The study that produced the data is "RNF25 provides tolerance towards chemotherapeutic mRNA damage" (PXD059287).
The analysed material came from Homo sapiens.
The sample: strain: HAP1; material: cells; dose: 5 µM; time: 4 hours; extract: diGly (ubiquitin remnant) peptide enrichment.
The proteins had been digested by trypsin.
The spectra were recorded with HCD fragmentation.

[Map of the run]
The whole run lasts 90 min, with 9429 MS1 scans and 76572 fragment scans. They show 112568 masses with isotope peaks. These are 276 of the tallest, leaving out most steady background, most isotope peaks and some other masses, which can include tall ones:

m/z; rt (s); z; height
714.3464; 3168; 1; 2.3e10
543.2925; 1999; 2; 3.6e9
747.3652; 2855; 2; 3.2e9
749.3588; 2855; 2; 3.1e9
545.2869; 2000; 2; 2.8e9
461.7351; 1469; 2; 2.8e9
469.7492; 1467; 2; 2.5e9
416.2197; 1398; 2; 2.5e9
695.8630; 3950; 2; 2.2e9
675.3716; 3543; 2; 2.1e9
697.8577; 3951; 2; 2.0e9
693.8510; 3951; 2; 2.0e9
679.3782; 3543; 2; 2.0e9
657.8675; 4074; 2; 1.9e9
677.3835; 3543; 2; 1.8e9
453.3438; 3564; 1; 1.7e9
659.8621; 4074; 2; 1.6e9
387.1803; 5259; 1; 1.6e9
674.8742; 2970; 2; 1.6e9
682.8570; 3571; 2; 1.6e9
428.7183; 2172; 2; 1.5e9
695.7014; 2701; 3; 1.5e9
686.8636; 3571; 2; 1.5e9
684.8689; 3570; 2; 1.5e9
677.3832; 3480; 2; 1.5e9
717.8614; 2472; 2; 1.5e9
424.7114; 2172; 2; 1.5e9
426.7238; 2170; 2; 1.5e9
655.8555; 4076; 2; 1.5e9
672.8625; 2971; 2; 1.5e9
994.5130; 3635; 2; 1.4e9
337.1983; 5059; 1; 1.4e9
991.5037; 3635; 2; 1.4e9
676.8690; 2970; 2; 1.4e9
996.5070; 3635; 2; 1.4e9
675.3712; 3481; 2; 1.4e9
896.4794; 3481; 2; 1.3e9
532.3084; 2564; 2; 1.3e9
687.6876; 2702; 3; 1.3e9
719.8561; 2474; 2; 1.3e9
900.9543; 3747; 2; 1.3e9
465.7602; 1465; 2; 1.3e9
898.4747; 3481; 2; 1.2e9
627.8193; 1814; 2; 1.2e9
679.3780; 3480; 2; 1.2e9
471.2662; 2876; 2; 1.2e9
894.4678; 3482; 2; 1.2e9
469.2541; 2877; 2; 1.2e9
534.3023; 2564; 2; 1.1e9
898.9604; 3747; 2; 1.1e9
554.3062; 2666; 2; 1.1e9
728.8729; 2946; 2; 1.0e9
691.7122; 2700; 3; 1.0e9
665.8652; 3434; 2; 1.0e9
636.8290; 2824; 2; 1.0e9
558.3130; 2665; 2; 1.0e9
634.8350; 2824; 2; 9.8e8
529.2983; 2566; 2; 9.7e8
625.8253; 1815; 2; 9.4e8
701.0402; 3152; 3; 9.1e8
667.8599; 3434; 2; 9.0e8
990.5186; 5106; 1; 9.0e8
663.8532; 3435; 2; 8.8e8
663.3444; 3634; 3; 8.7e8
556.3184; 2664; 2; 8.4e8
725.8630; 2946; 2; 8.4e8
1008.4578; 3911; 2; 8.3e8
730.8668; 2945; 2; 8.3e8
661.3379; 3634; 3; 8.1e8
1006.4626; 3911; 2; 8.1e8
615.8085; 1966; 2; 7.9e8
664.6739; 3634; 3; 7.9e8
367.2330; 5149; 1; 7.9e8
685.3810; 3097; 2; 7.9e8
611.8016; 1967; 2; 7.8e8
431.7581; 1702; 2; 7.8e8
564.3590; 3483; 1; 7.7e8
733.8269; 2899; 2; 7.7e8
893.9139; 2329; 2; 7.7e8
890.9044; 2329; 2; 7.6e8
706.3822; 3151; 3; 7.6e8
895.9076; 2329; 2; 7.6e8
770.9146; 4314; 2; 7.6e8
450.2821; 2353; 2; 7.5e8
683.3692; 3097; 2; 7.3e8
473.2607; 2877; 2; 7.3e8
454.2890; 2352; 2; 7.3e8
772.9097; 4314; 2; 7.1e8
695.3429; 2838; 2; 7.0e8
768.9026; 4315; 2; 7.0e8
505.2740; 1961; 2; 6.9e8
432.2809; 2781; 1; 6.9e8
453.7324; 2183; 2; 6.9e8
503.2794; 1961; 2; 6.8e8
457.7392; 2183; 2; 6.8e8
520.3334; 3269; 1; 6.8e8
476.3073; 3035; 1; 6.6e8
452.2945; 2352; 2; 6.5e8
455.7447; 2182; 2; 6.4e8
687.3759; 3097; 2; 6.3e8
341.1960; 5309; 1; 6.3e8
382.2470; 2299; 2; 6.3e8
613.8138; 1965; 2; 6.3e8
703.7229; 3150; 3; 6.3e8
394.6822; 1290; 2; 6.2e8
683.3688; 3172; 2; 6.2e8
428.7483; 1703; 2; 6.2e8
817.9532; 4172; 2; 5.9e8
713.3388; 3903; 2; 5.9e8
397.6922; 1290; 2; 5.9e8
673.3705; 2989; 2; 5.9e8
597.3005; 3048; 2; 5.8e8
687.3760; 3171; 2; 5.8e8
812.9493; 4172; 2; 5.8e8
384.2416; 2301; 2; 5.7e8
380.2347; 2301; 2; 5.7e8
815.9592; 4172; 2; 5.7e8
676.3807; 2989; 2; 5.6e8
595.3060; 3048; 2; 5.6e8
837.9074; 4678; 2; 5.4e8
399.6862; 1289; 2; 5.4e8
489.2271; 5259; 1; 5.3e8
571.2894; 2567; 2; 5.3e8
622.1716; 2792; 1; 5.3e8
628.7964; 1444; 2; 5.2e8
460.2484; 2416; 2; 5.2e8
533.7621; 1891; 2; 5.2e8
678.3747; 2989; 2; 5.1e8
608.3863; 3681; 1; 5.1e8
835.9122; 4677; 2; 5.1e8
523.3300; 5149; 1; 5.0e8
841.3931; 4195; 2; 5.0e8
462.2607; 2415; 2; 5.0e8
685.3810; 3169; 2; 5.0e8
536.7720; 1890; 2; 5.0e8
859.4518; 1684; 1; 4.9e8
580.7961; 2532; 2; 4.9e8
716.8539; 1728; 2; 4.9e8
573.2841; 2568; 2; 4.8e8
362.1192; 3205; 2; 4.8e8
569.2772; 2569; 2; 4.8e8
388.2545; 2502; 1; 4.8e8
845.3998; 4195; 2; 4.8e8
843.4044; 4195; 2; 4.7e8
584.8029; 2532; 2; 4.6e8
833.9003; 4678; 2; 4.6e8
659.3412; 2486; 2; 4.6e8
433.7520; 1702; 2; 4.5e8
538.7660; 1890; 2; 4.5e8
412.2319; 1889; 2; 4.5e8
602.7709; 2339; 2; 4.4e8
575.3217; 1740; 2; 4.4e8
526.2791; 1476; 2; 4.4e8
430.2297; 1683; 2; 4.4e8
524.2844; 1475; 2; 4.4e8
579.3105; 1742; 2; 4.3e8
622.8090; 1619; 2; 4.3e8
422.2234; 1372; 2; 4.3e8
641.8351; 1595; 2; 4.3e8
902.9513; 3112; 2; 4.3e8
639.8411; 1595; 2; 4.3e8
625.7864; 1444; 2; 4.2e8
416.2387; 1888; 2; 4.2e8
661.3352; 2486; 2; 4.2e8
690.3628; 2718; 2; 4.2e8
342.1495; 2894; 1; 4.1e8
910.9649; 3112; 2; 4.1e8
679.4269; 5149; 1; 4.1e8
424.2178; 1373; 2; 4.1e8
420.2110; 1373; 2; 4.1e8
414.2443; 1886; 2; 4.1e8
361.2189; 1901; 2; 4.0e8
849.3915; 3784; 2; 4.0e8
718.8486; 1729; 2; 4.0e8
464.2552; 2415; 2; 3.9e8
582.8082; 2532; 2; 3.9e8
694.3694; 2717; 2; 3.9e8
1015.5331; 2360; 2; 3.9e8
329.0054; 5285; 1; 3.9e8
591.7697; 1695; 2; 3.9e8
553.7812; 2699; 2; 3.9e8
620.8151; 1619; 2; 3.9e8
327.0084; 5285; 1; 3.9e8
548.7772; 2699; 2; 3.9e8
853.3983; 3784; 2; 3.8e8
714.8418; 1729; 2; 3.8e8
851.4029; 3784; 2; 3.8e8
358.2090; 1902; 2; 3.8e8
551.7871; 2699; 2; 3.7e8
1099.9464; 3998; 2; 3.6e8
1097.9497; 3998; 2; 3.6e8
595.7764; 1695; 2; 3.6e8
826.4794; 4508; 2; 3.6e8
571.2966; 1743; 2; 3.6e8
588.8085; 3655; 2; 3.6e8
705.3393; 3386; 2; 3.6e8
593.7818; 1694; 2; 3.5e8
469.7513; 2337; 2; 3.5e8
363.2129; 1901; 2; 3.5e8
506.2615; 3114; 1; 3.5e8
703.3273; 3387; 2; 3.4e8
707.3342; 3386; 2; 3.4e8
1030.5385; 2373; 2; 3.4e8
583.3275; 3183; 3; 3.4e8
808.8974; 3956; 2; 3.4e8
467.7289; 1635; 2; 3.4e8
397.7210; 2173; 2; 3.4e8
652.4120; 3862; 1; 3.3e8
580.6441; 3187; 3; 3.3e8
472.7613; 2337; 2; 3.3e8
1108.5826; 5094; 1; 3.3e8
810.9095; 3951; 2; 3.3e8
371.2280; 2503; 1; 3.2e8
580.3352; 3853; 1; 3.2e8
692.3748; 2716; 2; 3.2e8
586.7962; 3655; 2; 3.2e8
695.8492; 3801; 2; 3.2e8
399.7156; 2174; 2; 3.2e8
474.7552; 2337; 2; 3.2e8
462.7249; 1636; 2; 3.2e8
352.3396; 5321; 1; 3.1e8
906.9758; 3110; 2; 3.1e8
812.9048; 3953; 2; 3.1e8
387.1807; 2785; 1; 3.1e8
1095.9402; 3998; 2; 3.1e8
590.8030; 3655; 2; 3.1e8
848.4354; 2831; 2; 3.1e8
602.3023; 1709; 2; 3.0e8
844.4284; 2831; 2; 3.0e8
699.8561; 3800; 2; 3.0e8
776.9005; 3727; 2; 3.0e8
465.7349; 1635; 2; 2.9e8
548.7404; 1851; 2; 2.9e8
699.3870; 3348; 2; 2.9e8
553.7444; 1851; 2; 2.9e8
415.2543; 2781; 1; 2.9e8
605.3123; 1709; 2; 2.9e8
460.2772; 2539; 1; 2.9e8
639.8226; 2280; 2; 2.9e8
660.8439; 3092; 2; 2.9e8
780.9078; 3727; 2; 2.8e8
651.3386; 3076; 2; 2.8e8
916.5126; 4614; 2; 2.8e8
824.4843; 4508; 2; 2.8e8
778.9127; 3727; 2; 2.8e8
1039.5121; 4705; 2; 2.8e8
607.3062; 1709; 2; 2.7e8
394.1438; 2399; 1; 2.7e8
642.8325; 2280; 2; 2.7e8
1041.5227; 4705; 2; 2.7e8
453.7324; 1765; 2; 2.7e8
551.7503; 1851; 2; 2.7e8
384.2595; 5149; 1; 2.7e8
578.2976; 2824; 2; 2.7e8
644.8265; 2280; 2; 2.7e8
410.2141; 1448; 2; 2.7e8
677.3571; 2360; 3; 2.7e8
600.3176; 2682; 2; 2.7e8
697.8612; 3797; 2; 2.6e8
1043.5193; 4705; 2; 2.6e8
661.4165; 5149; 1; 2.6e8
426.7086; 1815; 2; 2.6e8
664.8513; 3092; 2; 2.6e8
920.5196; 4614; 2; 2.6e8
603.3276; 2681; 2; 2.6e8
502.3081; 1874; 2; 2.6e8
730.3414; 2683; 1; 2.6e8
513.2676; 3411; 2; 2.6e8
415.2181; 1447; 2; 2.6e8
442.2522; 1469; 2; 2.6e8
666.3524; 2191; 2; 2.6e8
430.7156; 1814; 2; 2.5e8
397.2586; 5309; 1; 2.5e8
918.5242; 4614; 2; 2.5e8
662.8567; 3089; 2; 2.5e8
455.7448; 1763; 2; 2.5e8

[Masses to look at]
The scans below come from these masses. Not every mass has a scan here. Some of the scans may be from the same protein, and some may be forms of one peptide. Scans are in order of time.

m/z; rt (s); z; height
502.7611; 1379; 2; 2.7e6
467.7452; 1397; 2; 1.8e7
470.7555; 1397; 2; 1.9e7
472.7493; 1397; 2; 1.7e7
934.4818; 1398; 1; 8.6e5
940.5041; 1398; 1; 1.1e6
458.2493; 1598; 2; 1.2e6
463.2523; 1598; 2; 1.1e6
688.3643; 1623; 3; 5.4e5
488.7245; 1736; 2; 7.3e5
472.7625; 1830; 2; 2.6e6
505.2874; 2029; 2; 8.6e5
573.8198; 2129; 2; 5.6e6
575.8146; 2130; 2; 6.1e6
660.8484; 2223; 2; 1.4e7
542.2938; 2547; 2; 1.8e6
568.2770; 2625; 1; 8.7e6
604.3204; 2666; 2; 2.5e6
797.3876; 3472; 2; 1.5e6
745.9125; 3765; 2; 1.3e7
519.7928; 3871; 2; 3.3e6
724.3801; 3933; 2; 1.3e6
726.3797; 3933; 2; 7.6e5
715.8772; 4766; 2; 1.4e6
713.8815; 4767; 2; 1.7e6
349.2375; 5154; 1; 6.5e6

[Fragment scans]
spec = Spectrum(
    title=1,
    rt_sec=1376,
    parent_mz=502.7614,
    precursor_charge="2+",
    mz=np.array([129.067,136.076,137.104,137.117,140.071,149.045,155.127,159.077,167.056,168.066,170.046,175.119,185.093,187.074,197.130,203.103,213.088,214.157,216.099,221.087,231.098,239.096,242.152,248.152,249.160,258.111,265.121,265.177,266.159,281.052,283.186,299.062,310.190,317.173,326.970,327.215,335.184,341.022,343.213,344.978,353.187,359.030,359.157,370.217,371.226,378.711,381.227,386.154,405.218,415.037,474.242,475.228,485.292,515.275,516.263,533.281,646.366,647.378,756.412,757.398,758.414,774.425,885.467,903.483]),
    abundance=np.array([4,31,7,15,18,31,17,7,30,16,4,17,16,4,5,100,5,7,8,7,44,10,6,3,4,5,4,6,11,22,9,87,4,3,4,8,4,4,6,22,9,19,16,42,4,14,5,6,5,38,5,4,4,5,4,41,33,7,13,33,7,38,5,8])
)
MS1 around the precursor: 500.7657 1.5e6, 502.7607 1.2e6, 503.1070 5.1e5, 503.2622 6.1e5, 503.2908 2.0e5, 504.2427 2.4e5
Call: TEQLYSQK(+8), firm
Protein: Cyclin-T2 (CCNT2, O60583)
What each peak is: 155.13 (y1) | 283.19 (y2) | 370.22 (y3) | 533.28 (y4) | 646.37 (y5) | 774.43 (y6) | 231.10 (b2) | 359.16 (b3) | 137.12 (y1-H2O) | 265.18 (y2-H2O) | 266.16 (y2-NH3) | 353.19 (y3-NH3) | 515.28 (y4-H2O) | 756.41 (y6-H2O) | 757.40 (y6-NH3) | 378.71 (y6-H2O++) | 213.09 (b2-H2O) | 203.10 (a2) | 214.16 (internal QL-CO) | 216.10 (internal SQ) | 242.15 (internal QL) | 258.11 (internal EQ) | 136.08 (Y immonium)

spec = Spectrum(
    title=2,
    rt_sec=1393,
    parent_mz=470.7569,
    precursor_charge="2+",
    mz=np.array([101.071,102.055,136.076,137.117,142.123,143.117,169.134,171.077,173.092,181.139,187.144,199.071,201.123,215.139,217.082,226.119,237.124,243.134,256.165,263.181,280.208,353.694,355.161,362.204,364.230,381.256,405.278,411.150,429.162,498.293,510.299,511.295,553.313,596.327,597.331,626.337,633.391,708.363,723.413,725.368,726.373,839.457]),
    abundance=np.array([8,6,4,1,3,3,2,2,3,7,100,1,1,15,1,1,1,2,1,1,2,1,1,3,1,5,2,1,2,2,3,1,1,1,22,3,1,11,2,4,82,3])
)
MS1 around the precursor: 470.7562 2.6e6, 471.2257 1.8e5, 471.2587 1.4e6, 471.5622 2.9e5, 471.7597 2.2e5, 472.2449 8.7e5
Call: TIESETVR(+6), firm
Protein: Mitochondrial import inner membrane translocase subunit TIM44 (TIMM44, O43615)
What each peak is: 181.14 (y1) | 280.21 (y2) | 381.26 (y3) | 510.30 (y4) | 597.33 (y5) | 726.37 (y6) | 839.46 (y7) | 215.14 (b2) | 263.18 (y2-NH3) | 364.23 (y3-NH3) | 708.36 (y6-H2O) | 187.14 (a2) | 199.07 (internal ES-H2O) | 201.12 (internal TV) | 217.08 (internal ES) | 243.13 (internal IE) | 102.06 (E immonium)

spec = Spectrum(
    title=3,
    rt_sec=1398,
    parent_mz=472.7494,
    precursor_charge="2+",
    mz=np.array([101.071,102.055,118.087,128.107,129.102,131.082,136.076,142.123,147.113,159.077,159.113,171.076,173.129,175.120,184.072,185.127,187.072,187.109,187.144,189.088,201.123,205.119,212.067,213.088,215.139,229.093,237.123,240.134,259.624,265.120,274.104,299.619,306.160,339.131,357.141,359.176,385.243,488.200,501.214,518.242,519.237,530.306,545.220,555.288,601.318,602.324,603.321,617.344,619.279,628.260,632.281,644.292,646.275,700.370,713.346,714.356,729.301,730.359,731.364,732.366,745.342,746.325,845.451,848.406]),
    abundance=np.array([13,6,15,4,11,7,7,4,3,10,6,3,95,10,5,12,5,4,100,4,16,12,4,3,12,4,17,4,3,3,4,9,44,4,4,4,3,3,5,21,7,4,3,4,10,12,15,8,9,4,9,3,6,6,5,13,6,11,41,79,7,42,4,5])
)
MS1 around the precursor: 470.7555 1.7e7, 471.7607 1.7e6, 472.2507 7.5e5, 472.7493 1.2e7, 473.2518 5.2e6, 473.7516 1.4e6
Call: TIESETVR(+10), speculative
Protein: Mitochondrial import inner membrane translocase subunit TIM44 (TIMM44, O43615), if the peptide is right
What each peak is: 185.13 (y1) | 385.24 (y3) | 601.32 (y5) | 730.36 (y6) | 215.14 (b2) | 187.14 (a2) | 102.06 (E immonium)

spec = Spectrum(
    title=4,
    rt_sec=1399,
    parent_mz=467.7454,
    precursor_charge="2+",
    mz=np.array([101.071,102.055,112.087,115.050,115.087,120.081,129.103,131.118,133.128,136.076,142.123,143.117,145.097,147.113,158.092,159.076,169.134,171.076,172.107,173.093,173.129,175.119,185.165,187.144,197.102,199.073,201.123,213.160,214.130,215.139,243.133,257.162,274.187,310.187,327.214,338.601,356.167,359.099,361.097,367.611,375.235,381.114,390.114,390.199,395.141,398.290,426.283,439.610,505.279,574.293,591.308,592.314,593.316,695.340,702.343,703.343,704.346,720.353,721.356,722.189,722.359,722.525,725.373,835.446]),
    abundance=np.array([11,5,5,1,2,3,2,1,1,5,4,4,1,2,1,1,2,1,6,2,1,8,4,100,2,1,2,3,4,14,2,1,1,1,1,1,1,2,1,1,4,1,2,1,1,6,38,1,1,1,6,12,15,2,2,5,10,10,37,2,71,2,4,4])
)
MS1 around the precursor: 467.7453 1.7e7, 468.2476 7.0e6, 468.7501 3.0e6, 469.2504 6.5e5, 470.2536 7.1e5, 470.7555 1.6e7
Relative to scan 2, this peptide measures about 6.02 Da lighter. The peaks in common include scan 2's b2. Moved by the same mass: that scan's y1 to 175.12, y2 to 274.19, y3 to 375.24, y5 to 591.31, y6 to 720.35.
Call: TIESETVR, firm
Protein: Mitochondrial import inner membrane translocase subunit TIM44 (TIMM44, O43615)
What each peak is: 175.12 (y1) | 274.19 (y2) | 375.24 (y3) | 591.31 (y5) | 720.35 (y6) | 215.14 (b2) | 158.09 (y1-NH3) | 257.16 (y2-NH3) | 702.34 (y6-H2O) | 187.14 (a2) | 102.06 (E immonium) | 112.09 (R-NH3 immonium)

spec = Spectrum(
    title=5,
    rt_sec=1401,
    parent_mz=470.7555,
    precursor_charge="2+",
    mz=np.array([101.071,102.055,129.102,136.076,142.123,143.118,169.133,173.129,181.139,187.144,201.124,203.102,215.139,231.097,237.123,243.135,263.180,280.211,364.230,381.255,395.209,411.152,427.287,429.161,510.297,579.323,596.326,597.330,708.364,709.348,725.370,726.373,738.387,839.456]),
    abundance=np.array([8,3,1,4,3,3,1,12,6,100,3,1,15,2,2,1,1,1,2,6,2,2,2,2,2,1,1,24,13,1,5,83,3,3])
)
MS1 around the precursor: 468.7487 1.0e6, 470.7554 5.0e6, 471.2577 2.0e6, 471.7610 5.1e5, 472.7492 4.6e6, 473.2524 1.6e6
The same precursor as scan 2 and at about the same time. Recurring here: that scan's b2, y1, y2, y3, y4, y5, y6 and y7.
Call: TIESETVR(+6), firm
Protein: Mitochondrial import inner membrane translocase subunit TIM44 (TIMM44, O43615)
What each peak is: 181.14 (y1) | 280.21 (y2) | 381.26 (y3) | 510.30 (y4) | 597.33 (y5) | 726.37 (y6) | 839.46 (y7) | 215.14 (b2) | 263.18 (y2-NH3) | 364.23 (y3-NH3) | 579.32 (y5-H2O) | 708.36 (y6-H2O) | 709.35 (y6-NH3) | 187.14 (a2) | 173.13 (internal TV-CO) | 201.12 (internal TV) | 203.10 (internal ET-CO) | 231.10 (internal ET) | 243.14 (internal IE) | 102.06 (E immonium)

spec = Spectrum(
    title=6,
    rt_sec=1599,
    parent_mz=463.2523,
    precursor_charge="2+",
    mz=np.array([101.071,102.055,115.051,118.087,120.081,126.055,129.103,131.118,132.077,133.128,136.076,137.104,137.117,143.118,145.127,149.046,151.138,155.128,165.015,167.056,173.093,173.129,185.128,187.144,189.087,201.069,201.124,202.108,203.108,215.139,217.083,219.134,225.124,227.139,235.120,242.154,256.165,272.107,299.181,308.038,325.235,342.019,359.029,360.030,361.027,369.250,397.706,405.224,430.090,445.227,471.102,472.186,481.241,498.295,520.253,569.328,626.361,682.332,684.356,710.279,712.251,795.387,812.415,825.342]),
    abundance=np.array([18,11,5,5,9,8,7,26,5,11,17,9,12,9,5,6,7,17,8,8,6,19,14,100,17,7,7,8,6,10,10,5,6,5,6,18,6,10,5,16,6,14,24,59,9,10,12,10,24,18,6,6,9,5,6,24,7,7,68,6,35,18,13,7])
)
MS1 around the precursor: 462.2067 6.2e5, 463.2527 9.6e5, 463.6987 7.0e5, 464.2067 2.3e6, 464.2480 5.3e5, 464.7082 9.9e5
Call: LQDAEIAR(+10), firm
Protein: Protein S100-A6 (S100A6, P06703)
What each peak is: 185.13 (y1) | 256.17 (y2) | 369.25 (y3) | 498.30 (y4) | 569.33 (y5) | 684.36 (y6) | 812.42 (y7) | 242.15 (b2) | 795.39 (y7-NH3) | 397.71 (y7-H2O++) | 225.12 (b2-NH3) | 101.07 (Q immonium) | 102.06 (E immonium)

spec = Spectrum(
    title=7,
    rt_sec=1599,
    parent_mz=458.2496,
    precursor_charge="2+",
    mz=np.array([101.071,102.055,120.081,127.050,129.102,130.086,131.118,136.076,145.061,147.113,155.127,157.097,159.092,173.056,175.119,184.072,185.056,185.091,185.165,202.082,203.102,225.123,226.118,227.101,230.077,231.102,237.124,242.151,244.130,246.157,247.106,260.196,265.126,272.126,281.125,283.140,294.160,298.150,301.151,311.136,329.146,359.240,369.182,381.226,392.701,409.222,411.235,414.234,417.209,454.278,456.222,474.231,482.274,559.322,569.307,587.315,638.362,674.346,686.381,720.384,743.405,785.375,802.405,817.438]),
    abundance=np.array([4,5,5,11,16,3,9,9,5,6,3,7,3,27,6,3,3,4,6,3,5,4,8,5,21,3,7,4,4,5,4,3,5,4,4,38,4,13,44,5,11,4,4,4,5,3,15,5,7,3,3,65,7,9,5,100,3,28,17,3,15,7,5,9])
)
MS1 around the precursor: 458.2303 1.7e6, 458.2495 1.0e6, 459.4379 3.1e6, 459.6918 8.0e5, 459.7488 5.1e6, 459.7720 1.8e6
Compared with scan 6, the neutral mass is about 10.01 Da lighter. Shared peaks include scan 6's b2. Shifted by that mass: that scan's y1 to 175.12, y2 to 246.16, y3 to 359.24, y5 to 559.32, y6 to 674.35.
Call: LQDAEIAR, good
Protein: Protein S100-A6 (S100A6, P06703)
What each peak is: 175.12 (y1) | 246.16 (y2) | 359.24 (y3) | 559.32 (y5) | 674.35 (y6) | 802.41 (y7) | 242.15 (b2) | 785.38 (y7-NH3) | 392.70 (y7-H2O++) | 225.12 (b2-NH3) | 101.07 (Q immonium) | 102.06 (E immonium)

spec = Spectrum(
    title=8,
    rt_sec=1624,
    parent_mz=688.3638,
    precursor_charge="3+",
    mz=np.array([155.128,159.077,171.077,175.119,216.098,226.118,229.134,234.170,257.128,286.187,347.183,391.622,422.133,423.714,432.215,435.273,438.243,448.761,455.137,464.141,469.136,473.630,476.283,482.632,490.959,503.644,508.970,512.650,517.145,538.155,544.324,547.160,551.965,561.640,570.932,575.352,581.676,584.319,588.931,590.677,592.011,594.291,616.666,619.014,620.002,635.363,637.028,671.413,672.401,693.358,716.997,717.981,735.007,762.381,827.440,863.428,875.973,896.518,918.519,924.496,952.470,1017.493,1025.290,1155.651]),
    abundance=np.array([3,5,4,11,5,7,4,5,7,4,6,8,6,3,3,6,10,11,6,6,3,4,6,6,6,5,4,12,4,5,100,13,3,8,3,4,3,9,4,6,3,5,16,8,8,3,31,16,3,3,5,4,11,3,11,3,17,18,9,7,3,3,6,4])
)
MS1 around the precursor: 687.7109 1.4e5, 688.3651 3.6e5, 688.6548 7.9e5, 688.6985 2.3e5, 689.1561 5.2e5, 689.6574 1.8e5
Call: SGAPPPSGSAVSTAPQPK(+8)PADK(+8), good
Protein: SRSF protein kinase 1 (SRPK1, Q96SB4)
What each peak is: 155.13 (y1) | 438.24 (y4) | 671.41 (y6) | 896.52 (y8) | 448.76 (y8++) | 1155.65 (y11) | 827.44 (y17++) | 875.97 (y18++) | 924.50 (y19++) | 616.67 (y19+++) | 216.10 (b3) | 594.29 (b7) | 226.12 (internal GAP)

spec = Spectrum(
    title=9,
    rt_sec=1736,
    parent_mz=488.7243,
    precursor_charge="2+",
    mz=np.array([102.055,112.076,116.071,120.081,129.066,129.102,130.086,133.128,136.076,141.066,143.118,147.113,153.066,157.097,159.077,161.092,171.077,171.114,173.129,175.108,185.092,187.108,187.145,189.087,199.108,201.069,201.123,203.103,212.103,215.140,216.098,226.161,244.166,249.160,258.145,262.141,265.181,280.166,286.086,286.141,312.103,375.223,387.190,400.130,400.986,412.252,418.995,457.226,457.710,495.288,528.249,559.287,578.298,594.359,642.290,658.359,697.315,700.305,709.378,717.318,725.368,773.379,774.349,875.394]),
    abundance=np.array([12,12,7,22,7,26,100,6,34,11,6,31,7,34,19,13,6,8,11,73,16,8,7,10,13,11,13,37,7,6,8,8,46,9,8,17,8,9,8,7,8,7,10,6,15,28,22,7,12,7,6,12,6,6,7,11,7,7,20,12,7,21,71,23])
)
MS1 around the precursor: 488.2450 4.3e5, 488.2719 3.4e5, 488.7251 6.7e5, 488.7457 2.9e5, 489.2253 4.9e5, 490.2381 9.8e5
Call: TTGC[+125.0477]NLDK, good
Protein: Nuclear factor of activated T-cells 5 (NFAT5, O94916)
What each peak is: 147.11 (y1) | 262.14 (y2) | 375.22 (y3) | 717.32 (y5) | 774.35 (y6) | 875.39 (y7) | 203.10 (b2) | 129.10 (y1-H2O) | 130.09 (y1-NH3) | 700.31 (y5-NH3) | 185.09 (b2-H2O) | 175.11 (a2) | 400.13 (internal GC[+125.0477]N)

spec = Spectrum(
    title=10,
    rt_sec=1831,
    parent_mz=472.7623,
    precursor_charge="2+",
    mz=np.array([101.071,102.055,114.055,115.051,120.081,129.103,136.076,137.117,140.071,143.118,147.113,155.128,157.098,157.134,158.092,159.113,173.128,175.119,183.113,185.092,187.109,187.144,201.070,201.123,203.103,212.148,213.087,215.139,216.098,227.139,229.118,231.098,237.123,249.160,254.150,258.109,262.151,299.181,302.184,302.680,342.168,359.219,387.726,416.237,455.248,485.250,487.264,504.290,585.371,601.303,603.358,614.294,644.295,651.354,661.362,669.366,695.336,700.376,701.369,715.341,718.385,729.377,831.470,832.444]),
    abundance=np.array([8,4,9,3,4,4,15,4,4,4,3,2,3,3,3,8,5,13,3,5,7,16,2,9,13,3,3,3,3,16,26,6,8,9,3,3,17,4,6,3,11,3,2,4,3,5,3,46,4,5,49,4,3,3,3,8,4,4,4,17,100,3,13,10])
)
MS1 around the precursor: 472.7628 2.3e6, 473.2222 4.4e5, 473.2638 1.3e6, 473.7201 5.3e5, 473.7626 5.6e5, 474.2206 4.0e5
Call: (ac)-ALDVK(gg)SR, firm
Protein: Cyclin-dependent kinase 7 (CDK7, P50613)
What each peak is: 175.12 (y1) | 262.15 (y2) | 504.29 (y3) | 603.36 (y4) | 302.18 (y4++) | 718.39 (y5) | 831.47 (y6) | 416.24 (y6++) | 114.06 (b1) | 227.14 (b2) | 342.17 (b3) | 158.09 (y1-NH3) | 487.26 (y3-NH3) | 700.38 (y5-H2O) | 201.12 (internal LD-CO) | 229.12 (internal LD)

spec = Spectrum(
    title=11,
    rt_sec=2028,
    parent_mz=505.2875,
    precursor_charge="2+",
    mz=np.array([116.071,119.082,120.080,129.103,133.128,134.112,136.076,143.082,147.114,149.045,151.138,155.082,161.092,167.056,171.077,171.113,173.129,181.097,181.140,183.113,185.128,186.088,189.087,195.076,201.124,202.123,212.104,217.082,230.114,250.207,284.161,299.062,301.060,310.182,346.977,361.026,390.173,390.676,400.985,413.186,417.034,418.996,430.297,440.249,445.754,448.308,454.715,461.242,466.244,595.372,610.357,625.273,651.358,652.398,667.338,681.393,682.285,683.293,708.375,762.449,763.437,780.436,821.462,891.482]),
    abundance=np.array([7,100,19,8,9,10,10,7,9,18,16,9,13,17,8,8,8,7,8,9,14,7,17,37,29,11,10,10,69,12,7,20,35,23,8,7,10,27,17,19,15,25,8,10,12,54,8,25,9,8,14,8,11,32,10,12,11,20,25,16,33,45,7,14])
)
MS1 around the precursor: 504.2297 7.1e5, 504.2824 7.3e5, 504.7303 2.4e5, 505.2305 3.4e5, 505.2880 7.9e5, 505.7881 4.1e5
Call: TQQGFPTVK(+4), firm
Protein: Nuclear factor of activated T-cells 5 (NFAT5, O94916)
What each peak is: 151.14 (y1) | 250.21 (y2) | 448.31 (y4) | 595.37 (y5) | 652.40 (y6) | 230.11 (b2) | 133.13 (y1-H2O) | 134.11 (y1-NH3) | 430.30 (y4-H2O) | 762.45 (y7-H2O) | 763.44 (y7-NH3) | 891.48 (y8-NH3) | 445.75 (y8-H2O++) | 212.10 (b2-H2O) | 120.08 (F immonium)

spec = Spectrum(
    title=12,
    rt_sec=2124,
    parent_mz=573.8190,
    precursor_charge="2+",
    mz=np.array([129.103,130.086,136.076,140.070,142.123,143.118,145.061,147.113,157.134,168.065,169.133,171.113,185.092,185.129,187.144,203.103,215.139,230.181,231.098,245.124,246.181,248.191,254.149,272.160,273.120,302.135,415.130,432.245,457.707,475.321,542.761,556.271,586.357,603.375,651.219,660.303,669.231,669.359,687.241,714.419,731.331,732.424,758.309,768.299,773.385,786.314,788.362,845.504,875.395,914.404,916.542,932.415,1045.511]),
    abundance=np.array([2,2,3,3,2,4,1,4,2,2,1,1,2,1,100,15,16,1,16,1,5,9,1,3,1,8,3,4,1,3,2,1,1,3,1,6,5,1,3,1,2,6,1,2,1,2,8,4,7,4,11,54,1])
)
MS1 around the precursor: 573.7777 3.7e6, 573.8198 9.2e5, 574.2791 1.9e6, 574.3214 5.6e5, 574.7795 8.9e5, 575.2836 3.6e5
Call: TEALEQGGLPK(+4), firm
Protein: Cyclin-dependent kinase 7 (CDK7, P50613)
What each peak is: 248.19 (y2) | 475.32 (y5) | 603.38 (y6) | 732.42 (y7) | 845.50 (y8) | 916.54 (y9) | 231.10 (b2) | 302.14 (b3) | 230.18 (y2-H2O) | 203.10 (a2)

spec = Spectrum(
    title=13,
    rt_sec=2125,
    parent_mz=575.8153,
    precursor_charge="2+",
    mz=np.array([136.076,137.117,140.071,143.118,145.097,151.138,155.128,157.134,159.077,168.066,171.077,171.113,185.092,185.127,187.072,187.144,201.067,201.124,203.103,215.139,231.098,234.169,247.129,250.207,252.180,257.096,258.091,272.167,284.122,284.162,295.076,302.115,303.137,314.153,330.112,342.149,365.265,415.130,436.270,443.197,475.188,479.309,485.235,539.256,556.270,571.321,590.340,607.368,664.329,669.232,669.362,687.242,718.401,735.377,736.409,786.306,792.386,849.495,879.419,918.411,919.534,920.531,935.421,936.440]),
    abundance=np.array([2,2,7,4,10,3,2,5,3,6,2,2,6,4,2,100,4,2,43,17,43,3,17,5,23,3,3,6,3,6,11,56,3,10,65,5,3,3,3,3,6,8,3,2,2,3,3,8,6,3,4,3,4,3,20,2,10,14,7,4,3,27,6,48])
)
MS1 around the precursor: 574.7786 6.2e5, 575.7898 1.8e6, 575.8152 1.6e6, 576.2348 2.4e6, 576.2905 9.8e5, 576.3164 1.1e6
Relative to scan 12, this peptide measures about 3.99 Da heavier. Recurring here: scan 12's b2. Shifted by that mass: scan 12's y2 to 252.18, y5 to 479.31, y6 to 607.37, y7 to 736.41, y8 to 849.50.
Call: TEALEQGGLPK(+8), firm
Protein: Cyclin-dependent kinase 7 (CDK7, P50613)
What each peak is: 155.13 (y1) | 252.18 (y2) | 365.27 (y3) | 479.31 (y5) | 607.37 (y6) | 736.41 (y7) | 849.50 (y8) | 920.53 (y9) | 231.10 (b2) | 137.12 (y1-H2O) | 234.17 (y2-H2O) | 590.34 (y6-NH3) | 718.40 (y7-H2O) | 284.12 (b3-H2O) | 203.10 (a2)

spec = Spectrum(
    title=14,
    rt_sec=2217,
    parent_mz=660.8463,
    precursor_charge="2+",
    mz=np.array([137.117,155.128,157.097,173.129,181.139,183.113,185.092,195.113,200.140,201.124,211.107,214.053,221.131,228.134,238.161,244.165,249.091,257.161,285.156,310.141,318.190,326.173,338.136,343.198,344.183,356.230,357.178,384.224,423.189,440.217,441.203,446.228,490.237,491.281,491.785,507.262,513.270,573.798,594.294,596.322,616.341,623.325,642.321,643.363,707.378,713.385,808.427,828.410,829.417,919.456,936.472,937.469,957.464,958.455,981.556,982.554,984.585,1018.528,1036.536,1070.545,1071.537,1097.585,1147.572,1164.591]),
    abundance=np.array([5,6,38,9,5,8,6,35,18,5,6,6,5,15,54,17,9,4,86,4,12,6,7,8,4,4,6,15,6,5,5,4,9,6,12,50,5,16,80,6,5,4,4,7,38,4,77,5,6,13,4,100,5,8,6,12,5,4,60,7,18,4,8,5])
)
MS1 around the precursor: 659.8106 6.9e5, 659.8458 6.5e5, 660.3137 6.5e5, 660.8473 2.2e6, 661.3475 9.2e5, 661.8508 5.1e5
Call: GVQVETISPGDGR(+6), firm
Protein: Peptidyl-prolyl cis-trans isomerase FKBP1A (FKBP1A, P62942)
What each peak is: 181.14 (y1) | 238.16 (y2) | 507.26 (y5) | 594.29 (y6) | 707.38 (y7) | 808.43 (y8) | 937.47 (y9) | 1036.54 (y10) | 1164.59 (y11) | 157.10 (b2) | 285.16 (b3) | 384.22 (b4) | 513.27 (b5) | 490.24 (y5-NH3) | 919.46 (y9-H2O) | 1018.53 (y10-H2O) | 1147.57 (y11-NH3) | 573.80 (y11-H2O++) | 623.33 (y12-H2O++) | 257.16 (a3) | 356.23 (a4) | 173.13 (internal IS-CO) | 183.11 (internal IS-H2O) | 185.09 (internal SP) | 200.14 (internal VQ-CO) | 201.12 (internal IS) | 228.13 (internal VQ) | 326.17 (internal ETI-H2O) | 344.18 (internal ETI) | 357.18 (internal QVE)

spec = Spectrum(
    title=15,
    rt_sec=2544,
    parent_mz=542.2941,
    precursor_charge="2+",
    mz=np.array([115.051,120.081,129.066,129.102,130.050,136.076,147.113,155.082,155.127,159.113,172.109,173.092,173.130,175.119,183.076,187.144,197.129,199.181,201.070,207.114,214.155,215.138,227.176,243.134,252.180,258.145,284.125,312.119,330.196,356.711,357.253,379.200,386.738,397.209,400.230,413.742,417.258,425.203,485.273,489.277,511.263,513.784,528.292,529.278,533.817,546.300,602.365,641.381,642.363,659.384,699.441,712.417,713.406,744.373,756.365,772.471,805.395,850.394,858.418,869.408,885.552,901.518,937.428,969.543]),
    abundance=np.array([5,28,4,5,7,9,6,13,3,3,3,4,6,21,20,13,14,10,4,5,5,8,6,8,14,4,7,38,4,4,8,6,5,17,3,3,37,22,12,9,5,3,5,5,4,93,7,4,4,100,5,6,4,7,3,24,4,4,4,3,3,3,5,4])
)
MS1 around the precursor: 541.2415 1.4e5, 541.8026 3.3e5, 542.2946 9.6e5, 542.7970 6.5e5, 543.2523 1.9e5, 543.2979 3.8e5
Call: (pyro)-QAELLEK(gg)R, firm
Protein: SRSF protein kinase 1 (SRPK1, Q96SB4) (or a close relative)
What each peak is: 175.12 (y1) | 417.26 (y2) | 546.30 (y3) | 659.38 (y4) | 330.20 (y4++) | 772.47 (y5) | 386.74 (y5++) | 901.52 (y6) | 183.08 (b2) | 312.12 (b3) | 425.20 (b4) | 400.23 (y2-NH3) | 528.29 (y3-H2O) | 529.28 (y3-NH3) | 642.36 (y4-NH3) | 155.08 (a2) | 284.13 (a3) | 397.21 (a4) | 199.18 (internal LL-CO) | 215.14 (internal EL-CO) | 227.18 (internal LL) | 243.13 (internal EL) | 485.27 (internal LEK(gg))

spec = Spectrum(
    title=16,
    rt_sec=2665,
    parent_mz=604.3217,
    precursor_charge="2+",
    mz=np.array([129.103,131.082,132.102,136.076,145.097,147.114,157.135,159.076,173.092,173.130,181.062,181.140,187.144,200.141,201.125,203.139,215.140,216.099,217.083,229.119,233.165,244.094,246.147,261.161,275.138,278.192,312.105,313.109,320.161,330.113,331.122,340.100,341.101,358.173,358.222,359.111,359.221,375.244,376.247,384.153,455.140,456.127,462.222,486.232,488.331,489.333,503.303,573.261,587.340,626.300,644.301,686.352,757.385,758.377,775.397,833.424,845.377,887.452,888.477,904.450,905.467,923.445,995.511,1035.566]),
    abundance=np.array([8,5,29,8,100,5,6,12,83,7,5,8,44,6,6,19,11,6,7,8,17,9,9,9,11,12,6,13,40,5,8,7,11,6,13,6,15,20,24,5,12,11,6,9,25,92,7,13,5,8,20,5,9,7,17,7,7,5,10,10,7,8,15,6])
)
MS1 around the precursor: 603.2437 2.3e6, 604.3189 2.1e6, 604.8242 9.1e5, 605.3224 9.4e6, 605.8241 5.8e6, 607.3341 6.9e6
Call: TAFIK(gg)DQSAL, firm
Protein: Furin (FURIN, P09958)
What each peak is: 132.10 (y1) | 203.14 (y2) | 775.40 (y6) | 888.48 (y7) | 173.09 (b2) | 320.16 (b3) | 757.39 (y6-H2O) | 758.38 (y6-NH3) | 145.10 (a2) | 486.23 (internal K(gg)DQ) | 573.26 (internal K(gg)DQS)

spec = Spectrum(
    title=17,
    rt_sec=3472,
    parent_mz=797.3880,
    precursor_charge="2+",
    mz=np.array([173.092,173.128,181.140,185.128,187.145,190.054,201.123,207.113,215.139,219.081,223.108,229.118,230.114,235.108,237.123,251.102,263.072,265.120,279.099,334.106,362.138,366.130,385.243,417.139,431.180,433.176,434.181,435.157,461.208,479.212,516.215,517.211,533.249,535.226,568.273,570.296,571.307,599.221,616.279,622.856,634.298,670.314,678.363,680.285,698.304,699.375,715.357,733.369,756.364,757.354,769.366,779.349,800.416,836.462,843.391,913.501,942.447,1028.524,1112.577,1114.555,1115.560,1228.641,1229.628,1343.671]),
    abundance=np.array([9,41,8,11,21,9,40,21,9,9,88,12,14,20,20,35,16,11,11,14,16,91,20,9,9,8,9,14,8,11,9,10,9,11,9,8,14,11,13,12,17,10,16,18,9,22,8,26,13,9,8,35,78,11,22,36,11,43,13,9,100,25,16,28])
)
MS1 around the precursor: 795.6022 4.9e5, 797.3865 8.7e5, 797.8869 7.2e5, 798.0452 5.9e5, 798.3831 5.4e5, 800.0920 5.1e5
Call: SYDLSDITQADLSR(+10), firm
Protein: Leucine-rich repeat and calponin homology domain-containing protein 4 (LRCH4, O75427)
What each peak is: 185.13 (y1) | 385.24 (y3) | 571.31 (y5) | 699.38 (y6) | 800.42 (y7) | 913.50 (y8) | 1028.52 (y9) | 1115.56 (y10) | 1228.64 (y11) | 1343.67 (y12) | 251.10 (b2) | 366.13 (b3) | 479.21 (b4) | 461.21 (b4-H2O) | 223.11 (a2) | 173.13 (internal LS-CO) | 187.15 (internal IT-CO) | 201.12 (internal LS) | 215.14 (internal IT) | 229.12 (internal DL) | 230.11 (internal TQ) | 279.10 (internal YD) | 431.18 (internal DLSD)

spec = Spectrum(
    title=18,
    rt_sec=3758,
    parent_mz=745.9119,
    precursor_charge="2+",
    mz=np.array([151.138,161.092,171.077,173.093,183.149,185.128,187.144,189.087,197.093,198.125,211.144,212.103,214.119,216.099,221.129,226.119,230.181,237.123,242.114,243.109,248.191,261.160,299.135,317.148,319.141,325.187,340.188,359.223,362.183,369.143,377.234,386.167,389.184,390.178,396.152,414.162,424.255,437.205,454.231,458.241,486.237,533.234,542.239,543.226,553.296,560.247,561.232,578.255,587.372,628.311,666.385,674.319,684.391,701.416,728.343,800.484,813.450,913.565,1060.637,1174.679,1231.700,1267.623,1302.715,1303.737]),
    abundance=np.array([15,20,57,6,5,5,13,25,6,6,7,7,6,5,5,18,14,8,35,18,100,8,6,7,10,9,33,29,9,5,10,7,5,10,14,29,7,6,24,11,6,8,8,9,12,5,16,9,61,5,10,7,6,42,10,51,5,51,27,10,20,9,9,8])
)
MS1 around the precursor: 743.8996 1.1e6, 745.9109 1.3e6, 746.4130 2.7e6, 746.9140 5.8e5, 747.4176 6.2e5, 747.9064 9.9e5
Call: STAGNFLVNPLEPK(+4), firm
Protein: SRSF protein kinase 1 (SRPK1, Q96SB4)
What each peak is: 151.14 (y1) | 248.19 (y2) | 377.23 (y3) | 587.37 (y5) | 701.42 (y6) | 800.48 (y7) | 913.57 (y8) | 1060.64 (y9) | 1174.68 (y10) | 1231.70 (y11) | 189.09 (b2) | 317.15 (b4) | 578.26 (b6) | 230.18 (y2-H2O) | 359.22 (y3-H2O) | 684.39 (y6-NH3) | 171.08 (b2-H2O) | 242.11 (b3-H2O) | 299.14 (b4-H2O) | 414.16 (b5-NH3) | 560.25 (b6-H2O) | 561.23 (b6-NH3) | 674.32 (b7-NH3) | 161.09 (a2) | 173.09 (internal TA) | 183.15 (internal PL-CO) | 211.14 (internal PL) | 212.10 (internal NP) | 214.12 (internal VN) | 243.11 (internal AGN) | 261.16 (internal FL) | 319.14 (internal GNF) | 325.19 (internal NPL) | 340.19 (internal PLE) | 390.18 (internal AGNF) | 424.26 (internal LVNP) | 454.23 (internal NPLE)

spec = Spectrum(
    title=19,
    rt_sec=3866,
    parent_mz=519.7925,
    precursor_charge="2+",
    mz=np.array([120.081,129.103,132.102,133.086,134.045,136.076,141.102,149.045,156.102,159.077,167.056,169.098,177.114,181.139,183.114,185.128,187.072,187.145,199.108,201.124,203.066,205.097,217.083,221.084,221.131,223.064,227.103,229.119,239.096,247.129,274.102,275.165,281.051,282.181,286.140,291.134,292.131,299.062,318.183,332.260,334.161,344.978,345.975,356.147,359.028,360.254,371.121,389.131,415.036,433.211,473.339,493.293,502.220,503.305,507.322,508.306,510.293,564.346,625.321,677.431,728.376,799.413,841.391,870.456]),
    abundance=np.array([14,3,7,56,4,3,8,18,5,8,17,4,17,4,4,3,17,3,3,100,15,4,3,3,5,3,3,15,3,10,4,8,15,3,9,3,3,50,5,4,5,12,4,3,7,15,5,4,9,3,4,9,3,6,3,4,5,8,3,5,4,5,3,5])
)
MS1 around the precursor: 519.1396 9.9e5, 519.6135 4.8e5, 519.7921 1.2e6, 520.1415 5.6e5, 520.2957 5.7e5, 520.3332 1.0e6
Call: unknown

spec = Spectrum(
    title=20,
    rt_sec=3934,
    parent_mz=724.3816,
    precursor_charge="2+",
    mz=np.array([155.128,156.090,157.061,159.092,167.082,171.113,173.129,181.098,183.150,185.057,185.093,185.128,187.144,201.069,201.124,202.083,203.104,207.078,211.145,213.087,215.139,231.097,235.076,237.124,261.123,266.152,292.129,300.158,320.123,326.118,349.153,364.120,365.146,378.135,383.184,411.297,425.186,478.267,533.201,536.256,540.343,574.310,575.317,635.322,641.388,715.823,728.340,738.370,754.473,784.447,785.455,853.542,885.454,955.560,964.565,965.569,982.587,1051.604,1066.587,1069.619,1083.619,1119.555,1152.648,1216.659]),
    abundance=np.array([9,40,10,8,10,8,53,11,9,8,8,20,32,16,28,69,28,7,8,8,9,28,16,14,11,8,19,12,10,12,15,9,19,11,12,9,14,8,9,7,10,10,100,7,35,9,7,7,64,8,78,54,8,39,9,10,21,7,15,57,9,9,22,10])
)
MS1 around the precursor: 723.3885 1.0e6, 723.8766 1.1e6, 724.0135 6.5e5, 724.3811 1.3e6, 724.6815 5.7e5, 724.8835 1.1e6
Call: SNYQGLPLPC[+125.0477]VK[+4.0251], fair
Protein: SRSF protein kinase 1 (SRPK1, Q96SB4), if the peptide is right
What each peak is: 478.27 (y3) | 575.32 (y4) | 785.46 (y6) | 955.56 (y8) | 1083.62 (y9) | 202.08 (b2) | 365.15 (b3) | 1066.59 (y9-NH3) | 185.06 (b2-NH3) | 533.20 (b5-NH3) | 349.15 (internal YQG) | 425.19 (internal PC[+125.0477]V) | 536.26 (internal PLPC[+125.0477]) | 635.32 (internal PLPC[+125.0477]V)

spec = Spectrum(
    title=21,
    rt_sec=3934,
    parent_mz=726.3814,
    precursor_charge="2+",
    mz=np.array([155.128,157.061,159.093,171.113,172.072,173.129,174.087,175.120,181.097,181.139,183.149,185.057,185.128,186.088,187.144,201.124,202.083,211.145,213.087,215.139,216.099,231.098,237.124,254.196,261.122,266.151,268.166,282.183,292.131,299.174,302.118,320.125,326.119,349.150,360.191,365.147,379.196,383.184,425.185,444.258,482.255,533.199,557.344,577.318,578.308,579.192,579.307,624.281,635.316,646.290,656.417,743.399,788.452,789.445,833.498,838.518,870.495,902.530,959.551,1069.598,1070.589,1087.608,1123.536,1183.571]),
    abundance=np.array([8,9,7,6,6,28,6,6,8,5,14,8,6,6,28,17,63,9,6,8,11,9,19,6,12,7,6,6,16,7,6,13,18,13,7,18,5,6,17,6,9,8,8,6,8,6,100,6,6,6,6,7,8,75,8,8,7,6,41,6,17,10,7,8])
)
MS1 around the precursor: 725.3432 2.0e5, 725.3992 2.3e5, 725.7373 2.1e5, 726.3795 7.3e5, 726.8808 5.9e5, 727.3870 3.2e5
Call: SNYQGLPLPC[+125.0477]VK[+8.0142], good
Protein: SRSF protein kinase 1 (SRPK1, Q96SB4)
What each peak is: 155.13 (y1) | 254.20 (y2) | 482.26 (y3) | 579.31 (y4) | 789.45 (y6) | 902.53 (y7) | 959.55 (y8) | 1087.61 (y9) | 202.08 (b2) | 365.15 (b3) | 1070.59 (y9-NH3) | 185.06 (b2-NH3) | 533.20 (b5-NH3) | 646.29 (b6-NH3) | 174.09 (a2) | 171.11 (internal GL) | 183.15 (internal LP-CO) | 186.09 (internal QG) | 211.15 (internal LP) | 268.17 (internal GLP) | 292.13 (internal YQ) | 299.17 (internal QGL) | 326.12 (internal PC[+125.0477]) | 349.15 (internal YQG) | 425.19 (internal PC[+125.0477]V)

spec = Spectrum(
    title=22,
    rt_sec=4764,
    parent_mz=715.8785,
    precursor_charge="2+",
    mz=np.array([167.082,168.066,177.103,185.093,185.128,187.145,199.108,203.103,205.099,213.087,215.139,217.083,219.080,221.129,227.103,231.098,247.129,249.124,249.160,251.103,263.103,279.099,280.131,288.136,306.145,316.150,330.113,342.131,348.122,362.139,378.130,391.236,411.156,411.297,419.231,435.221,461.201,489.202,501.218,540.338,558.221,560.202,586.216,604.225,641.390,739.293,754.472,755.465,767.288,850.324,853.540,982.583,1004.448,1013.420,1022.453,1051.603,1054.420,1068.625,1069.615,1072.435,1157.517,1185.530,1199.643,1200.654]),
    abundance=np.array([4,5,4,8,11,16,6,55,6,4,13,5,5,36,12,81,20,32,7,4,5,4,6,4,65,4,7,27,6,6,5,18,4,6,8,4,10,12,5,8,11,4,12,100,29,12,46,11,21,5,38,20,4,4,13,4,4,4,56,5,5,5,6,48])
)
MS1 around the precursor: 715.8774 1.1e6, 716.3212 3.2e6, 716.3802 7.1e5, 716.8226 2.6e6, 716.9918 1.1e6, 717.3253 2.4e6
Call: TEMSEVLTEILR(+10), firm
Protein: Mitochondrial import inner membrane translocase subunit TIM44 (TIMM44, O43615)
What each peak is: 185.13 (y1) | 411.30 (y3) | 540.34 (y4) | 641.39 (y5) | 754.47 (y6) | 853.54 (y7) | 982.58 (y8) | 1069.62 (y9) | 1200.65 (y10) | 231.10 (b2) | 362.14 (b3) | 1051.60 (y9-H2O) | 213.09 (b2-H2O) | 560.20 (b5-H2O) | 203.10 (a2) | 187.15 (internal LT-CO) | 215.14 (internal LT) | 217.08 (internal SE) | 219.08 (internal MS) | 316.15 (internal SEV) | 330.11 (internal EMS-H2O) | 348.12 (internal EMS)

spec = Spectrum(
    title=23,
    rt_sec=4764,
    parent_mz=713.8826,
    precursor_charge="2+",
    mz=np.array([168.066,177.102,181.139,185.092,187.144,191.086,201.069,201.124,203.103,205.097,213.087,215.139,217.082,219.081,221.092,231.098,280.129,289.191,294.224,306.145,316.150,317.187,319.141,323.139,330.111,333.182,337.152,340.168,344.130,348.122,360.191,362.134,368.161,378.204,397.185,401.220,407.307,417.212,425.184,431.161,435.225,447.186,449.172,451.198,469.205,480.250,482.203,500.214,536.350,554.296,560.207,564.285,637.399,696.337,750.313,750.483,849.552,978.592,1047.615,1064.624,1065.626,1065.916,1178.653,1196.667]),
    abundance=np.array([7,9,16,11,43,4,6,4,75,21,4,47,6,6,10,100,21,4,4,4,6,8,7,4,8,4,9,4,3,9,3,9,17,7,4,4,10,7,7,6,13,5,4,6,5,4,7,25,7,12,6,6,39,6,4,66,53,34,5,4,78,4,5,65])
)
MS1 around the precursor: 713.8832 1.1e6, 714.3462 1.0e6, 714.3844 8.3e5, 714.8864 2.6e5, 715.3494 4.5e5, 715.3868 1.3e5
Compared with scan 22, the neutral mass is about 3.99 Da lighter. The peaks in common include that scan's b2. Moved by the same mass: that scan's y1 to 181.14, y3 to 407.31, y4 to 536.35, y5 to 637.40, y6 to 750.48.
Call: TEMSEVLTEILR(+6), firm
Protein: Mitochondrial import inner membrane translocase subunit TIM44 (TIMM44, O43615)
What each peak is: 181.14 (y1) | 294.22 (y2) | 407.31 (y3) | 536.35 (y4) | 637.40 (y5) | 750.48 (y6) | 849.55 (y7) | 978.59 (y8) | 1065.63 (y9) | 1196.67 (y10) | 231.10 (b2) | 449.17 (b4) | 1047.62 (y9-H2O) | 1178.65 (y10-H2O) | 213.09 (b2-H2O) | 344.13 (b3-H2O) | 431.16 (b4-H2O) | 560.21 (b5-H2O) | 203.10 (a2) | 187.14 (internal LT-CO) | 191.09 (internal MS-CO) | 201.07 (internal MS-H2O) | 215.14 (internal LT) | 217.08 (internal SE) | 219.08 (internal MS) | 316.15 (internal SEV) | 330.11 (internal EMS-H2O) | 348.12 (internal EMS)

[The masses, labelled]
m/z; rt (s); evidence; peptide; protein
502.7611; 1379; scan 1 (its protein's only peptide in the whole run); TEQLYSQK(+8); CCNT2 (rests on one peptide)
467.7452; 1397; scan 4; TIESETVR; TIMM44
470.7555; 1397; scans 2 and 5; TIESETVR(+6); TIMM44
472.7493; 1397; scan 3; TIESETVR(+10) (only a guess); TIMM44, if the peptide is right
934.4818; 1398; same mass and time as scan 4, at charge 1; TIESETVR; TIMM44
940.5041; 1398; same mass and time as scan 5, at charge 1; TIESETVR(+6); TIMM44
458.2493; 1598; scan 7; LQDAEIAR; S100A6
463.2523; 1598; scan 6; LQDAEIAR(+10); S100A6
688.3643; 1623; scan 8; SGAPPPSGSAVSTAPQPK(+8)PADK(+8); SRPK1
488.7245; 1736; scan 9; TTGC[+125.0477]NLDK; NFAT5
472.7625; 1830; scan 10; (ac)-ALDVK(gg)SR; CDK7
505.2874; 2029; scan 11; TQQGFPTVK(+4); NFAT5
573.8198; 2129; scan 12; TEALEQGGLPK(+4); CDK7
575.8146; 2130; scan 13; TEALEQGGLPK(+8); CDK7
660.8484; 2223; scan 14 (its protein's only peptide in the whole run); GVQVETISPGDGR(+6); FKBP1A (rests on one peptide)
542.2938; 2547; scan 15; (pyro)-QAELLEK(gg)R; SRPK1 (or a close relative)
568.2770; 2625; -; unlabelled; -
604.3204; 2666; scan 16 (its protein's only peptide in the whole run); TAFIK(gg)DQSAL; FURIN (rests on one peptide)
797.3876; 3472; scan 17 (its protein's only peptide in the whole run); SYDLSDITQADLSR(+10); LRCH4 (rests on one peptide)
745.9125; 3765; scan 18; STAGNFLVNPLEPK(+4); SRPK1
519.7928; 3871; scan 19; unlabelled; -
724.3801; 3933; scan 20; SNYQGLPLPC[+125.0477]VK[+4.0251] (uncertain); SRPK1, if the peptide is right
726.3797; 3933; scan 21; SNYQGLPLPC[+125.0477]VK[+8.0142]; SRPK1
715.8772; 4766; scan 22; TEMSEVLTEILR(+10); TIMM44
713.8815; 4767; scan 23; TEMSEVLTEILR(+6); TIMM44
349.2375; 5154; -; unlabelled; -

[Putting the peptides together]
- Scans 2, 4, 5, 22 and 23: 2 peptides of Mitochondrial import inner membrane translocase subunit TIM44 (TIMM44, O43615). These scans cover residues 106-113 and 294-305 of its 452 residues. Scan 3 may belong here too.
- Scans 8, 15, 18 and 21: 4 peptides of SRSF protein kinase 1 (SRPK1, Q96SB4). These scans cover residues 179-190, 241-262, 278-285 and 473-486 of its 655 residues. 1 of the peptides could also come from a close relative. Scan 20 may belong here too.
- Scans 9 and 11: 2 peptides of Nuclear factor of activated T-cells 5 (NFAT5, O94916). These scans cover residues 309-317 and 577-584 of its 1531 residues.
- Scans 10, 12 and 13: 2 peptides of Cyclin-dependent kinase 7 (CDK7, P50613). These scans cover residues 2-8 and 332-342 of its 346 residues.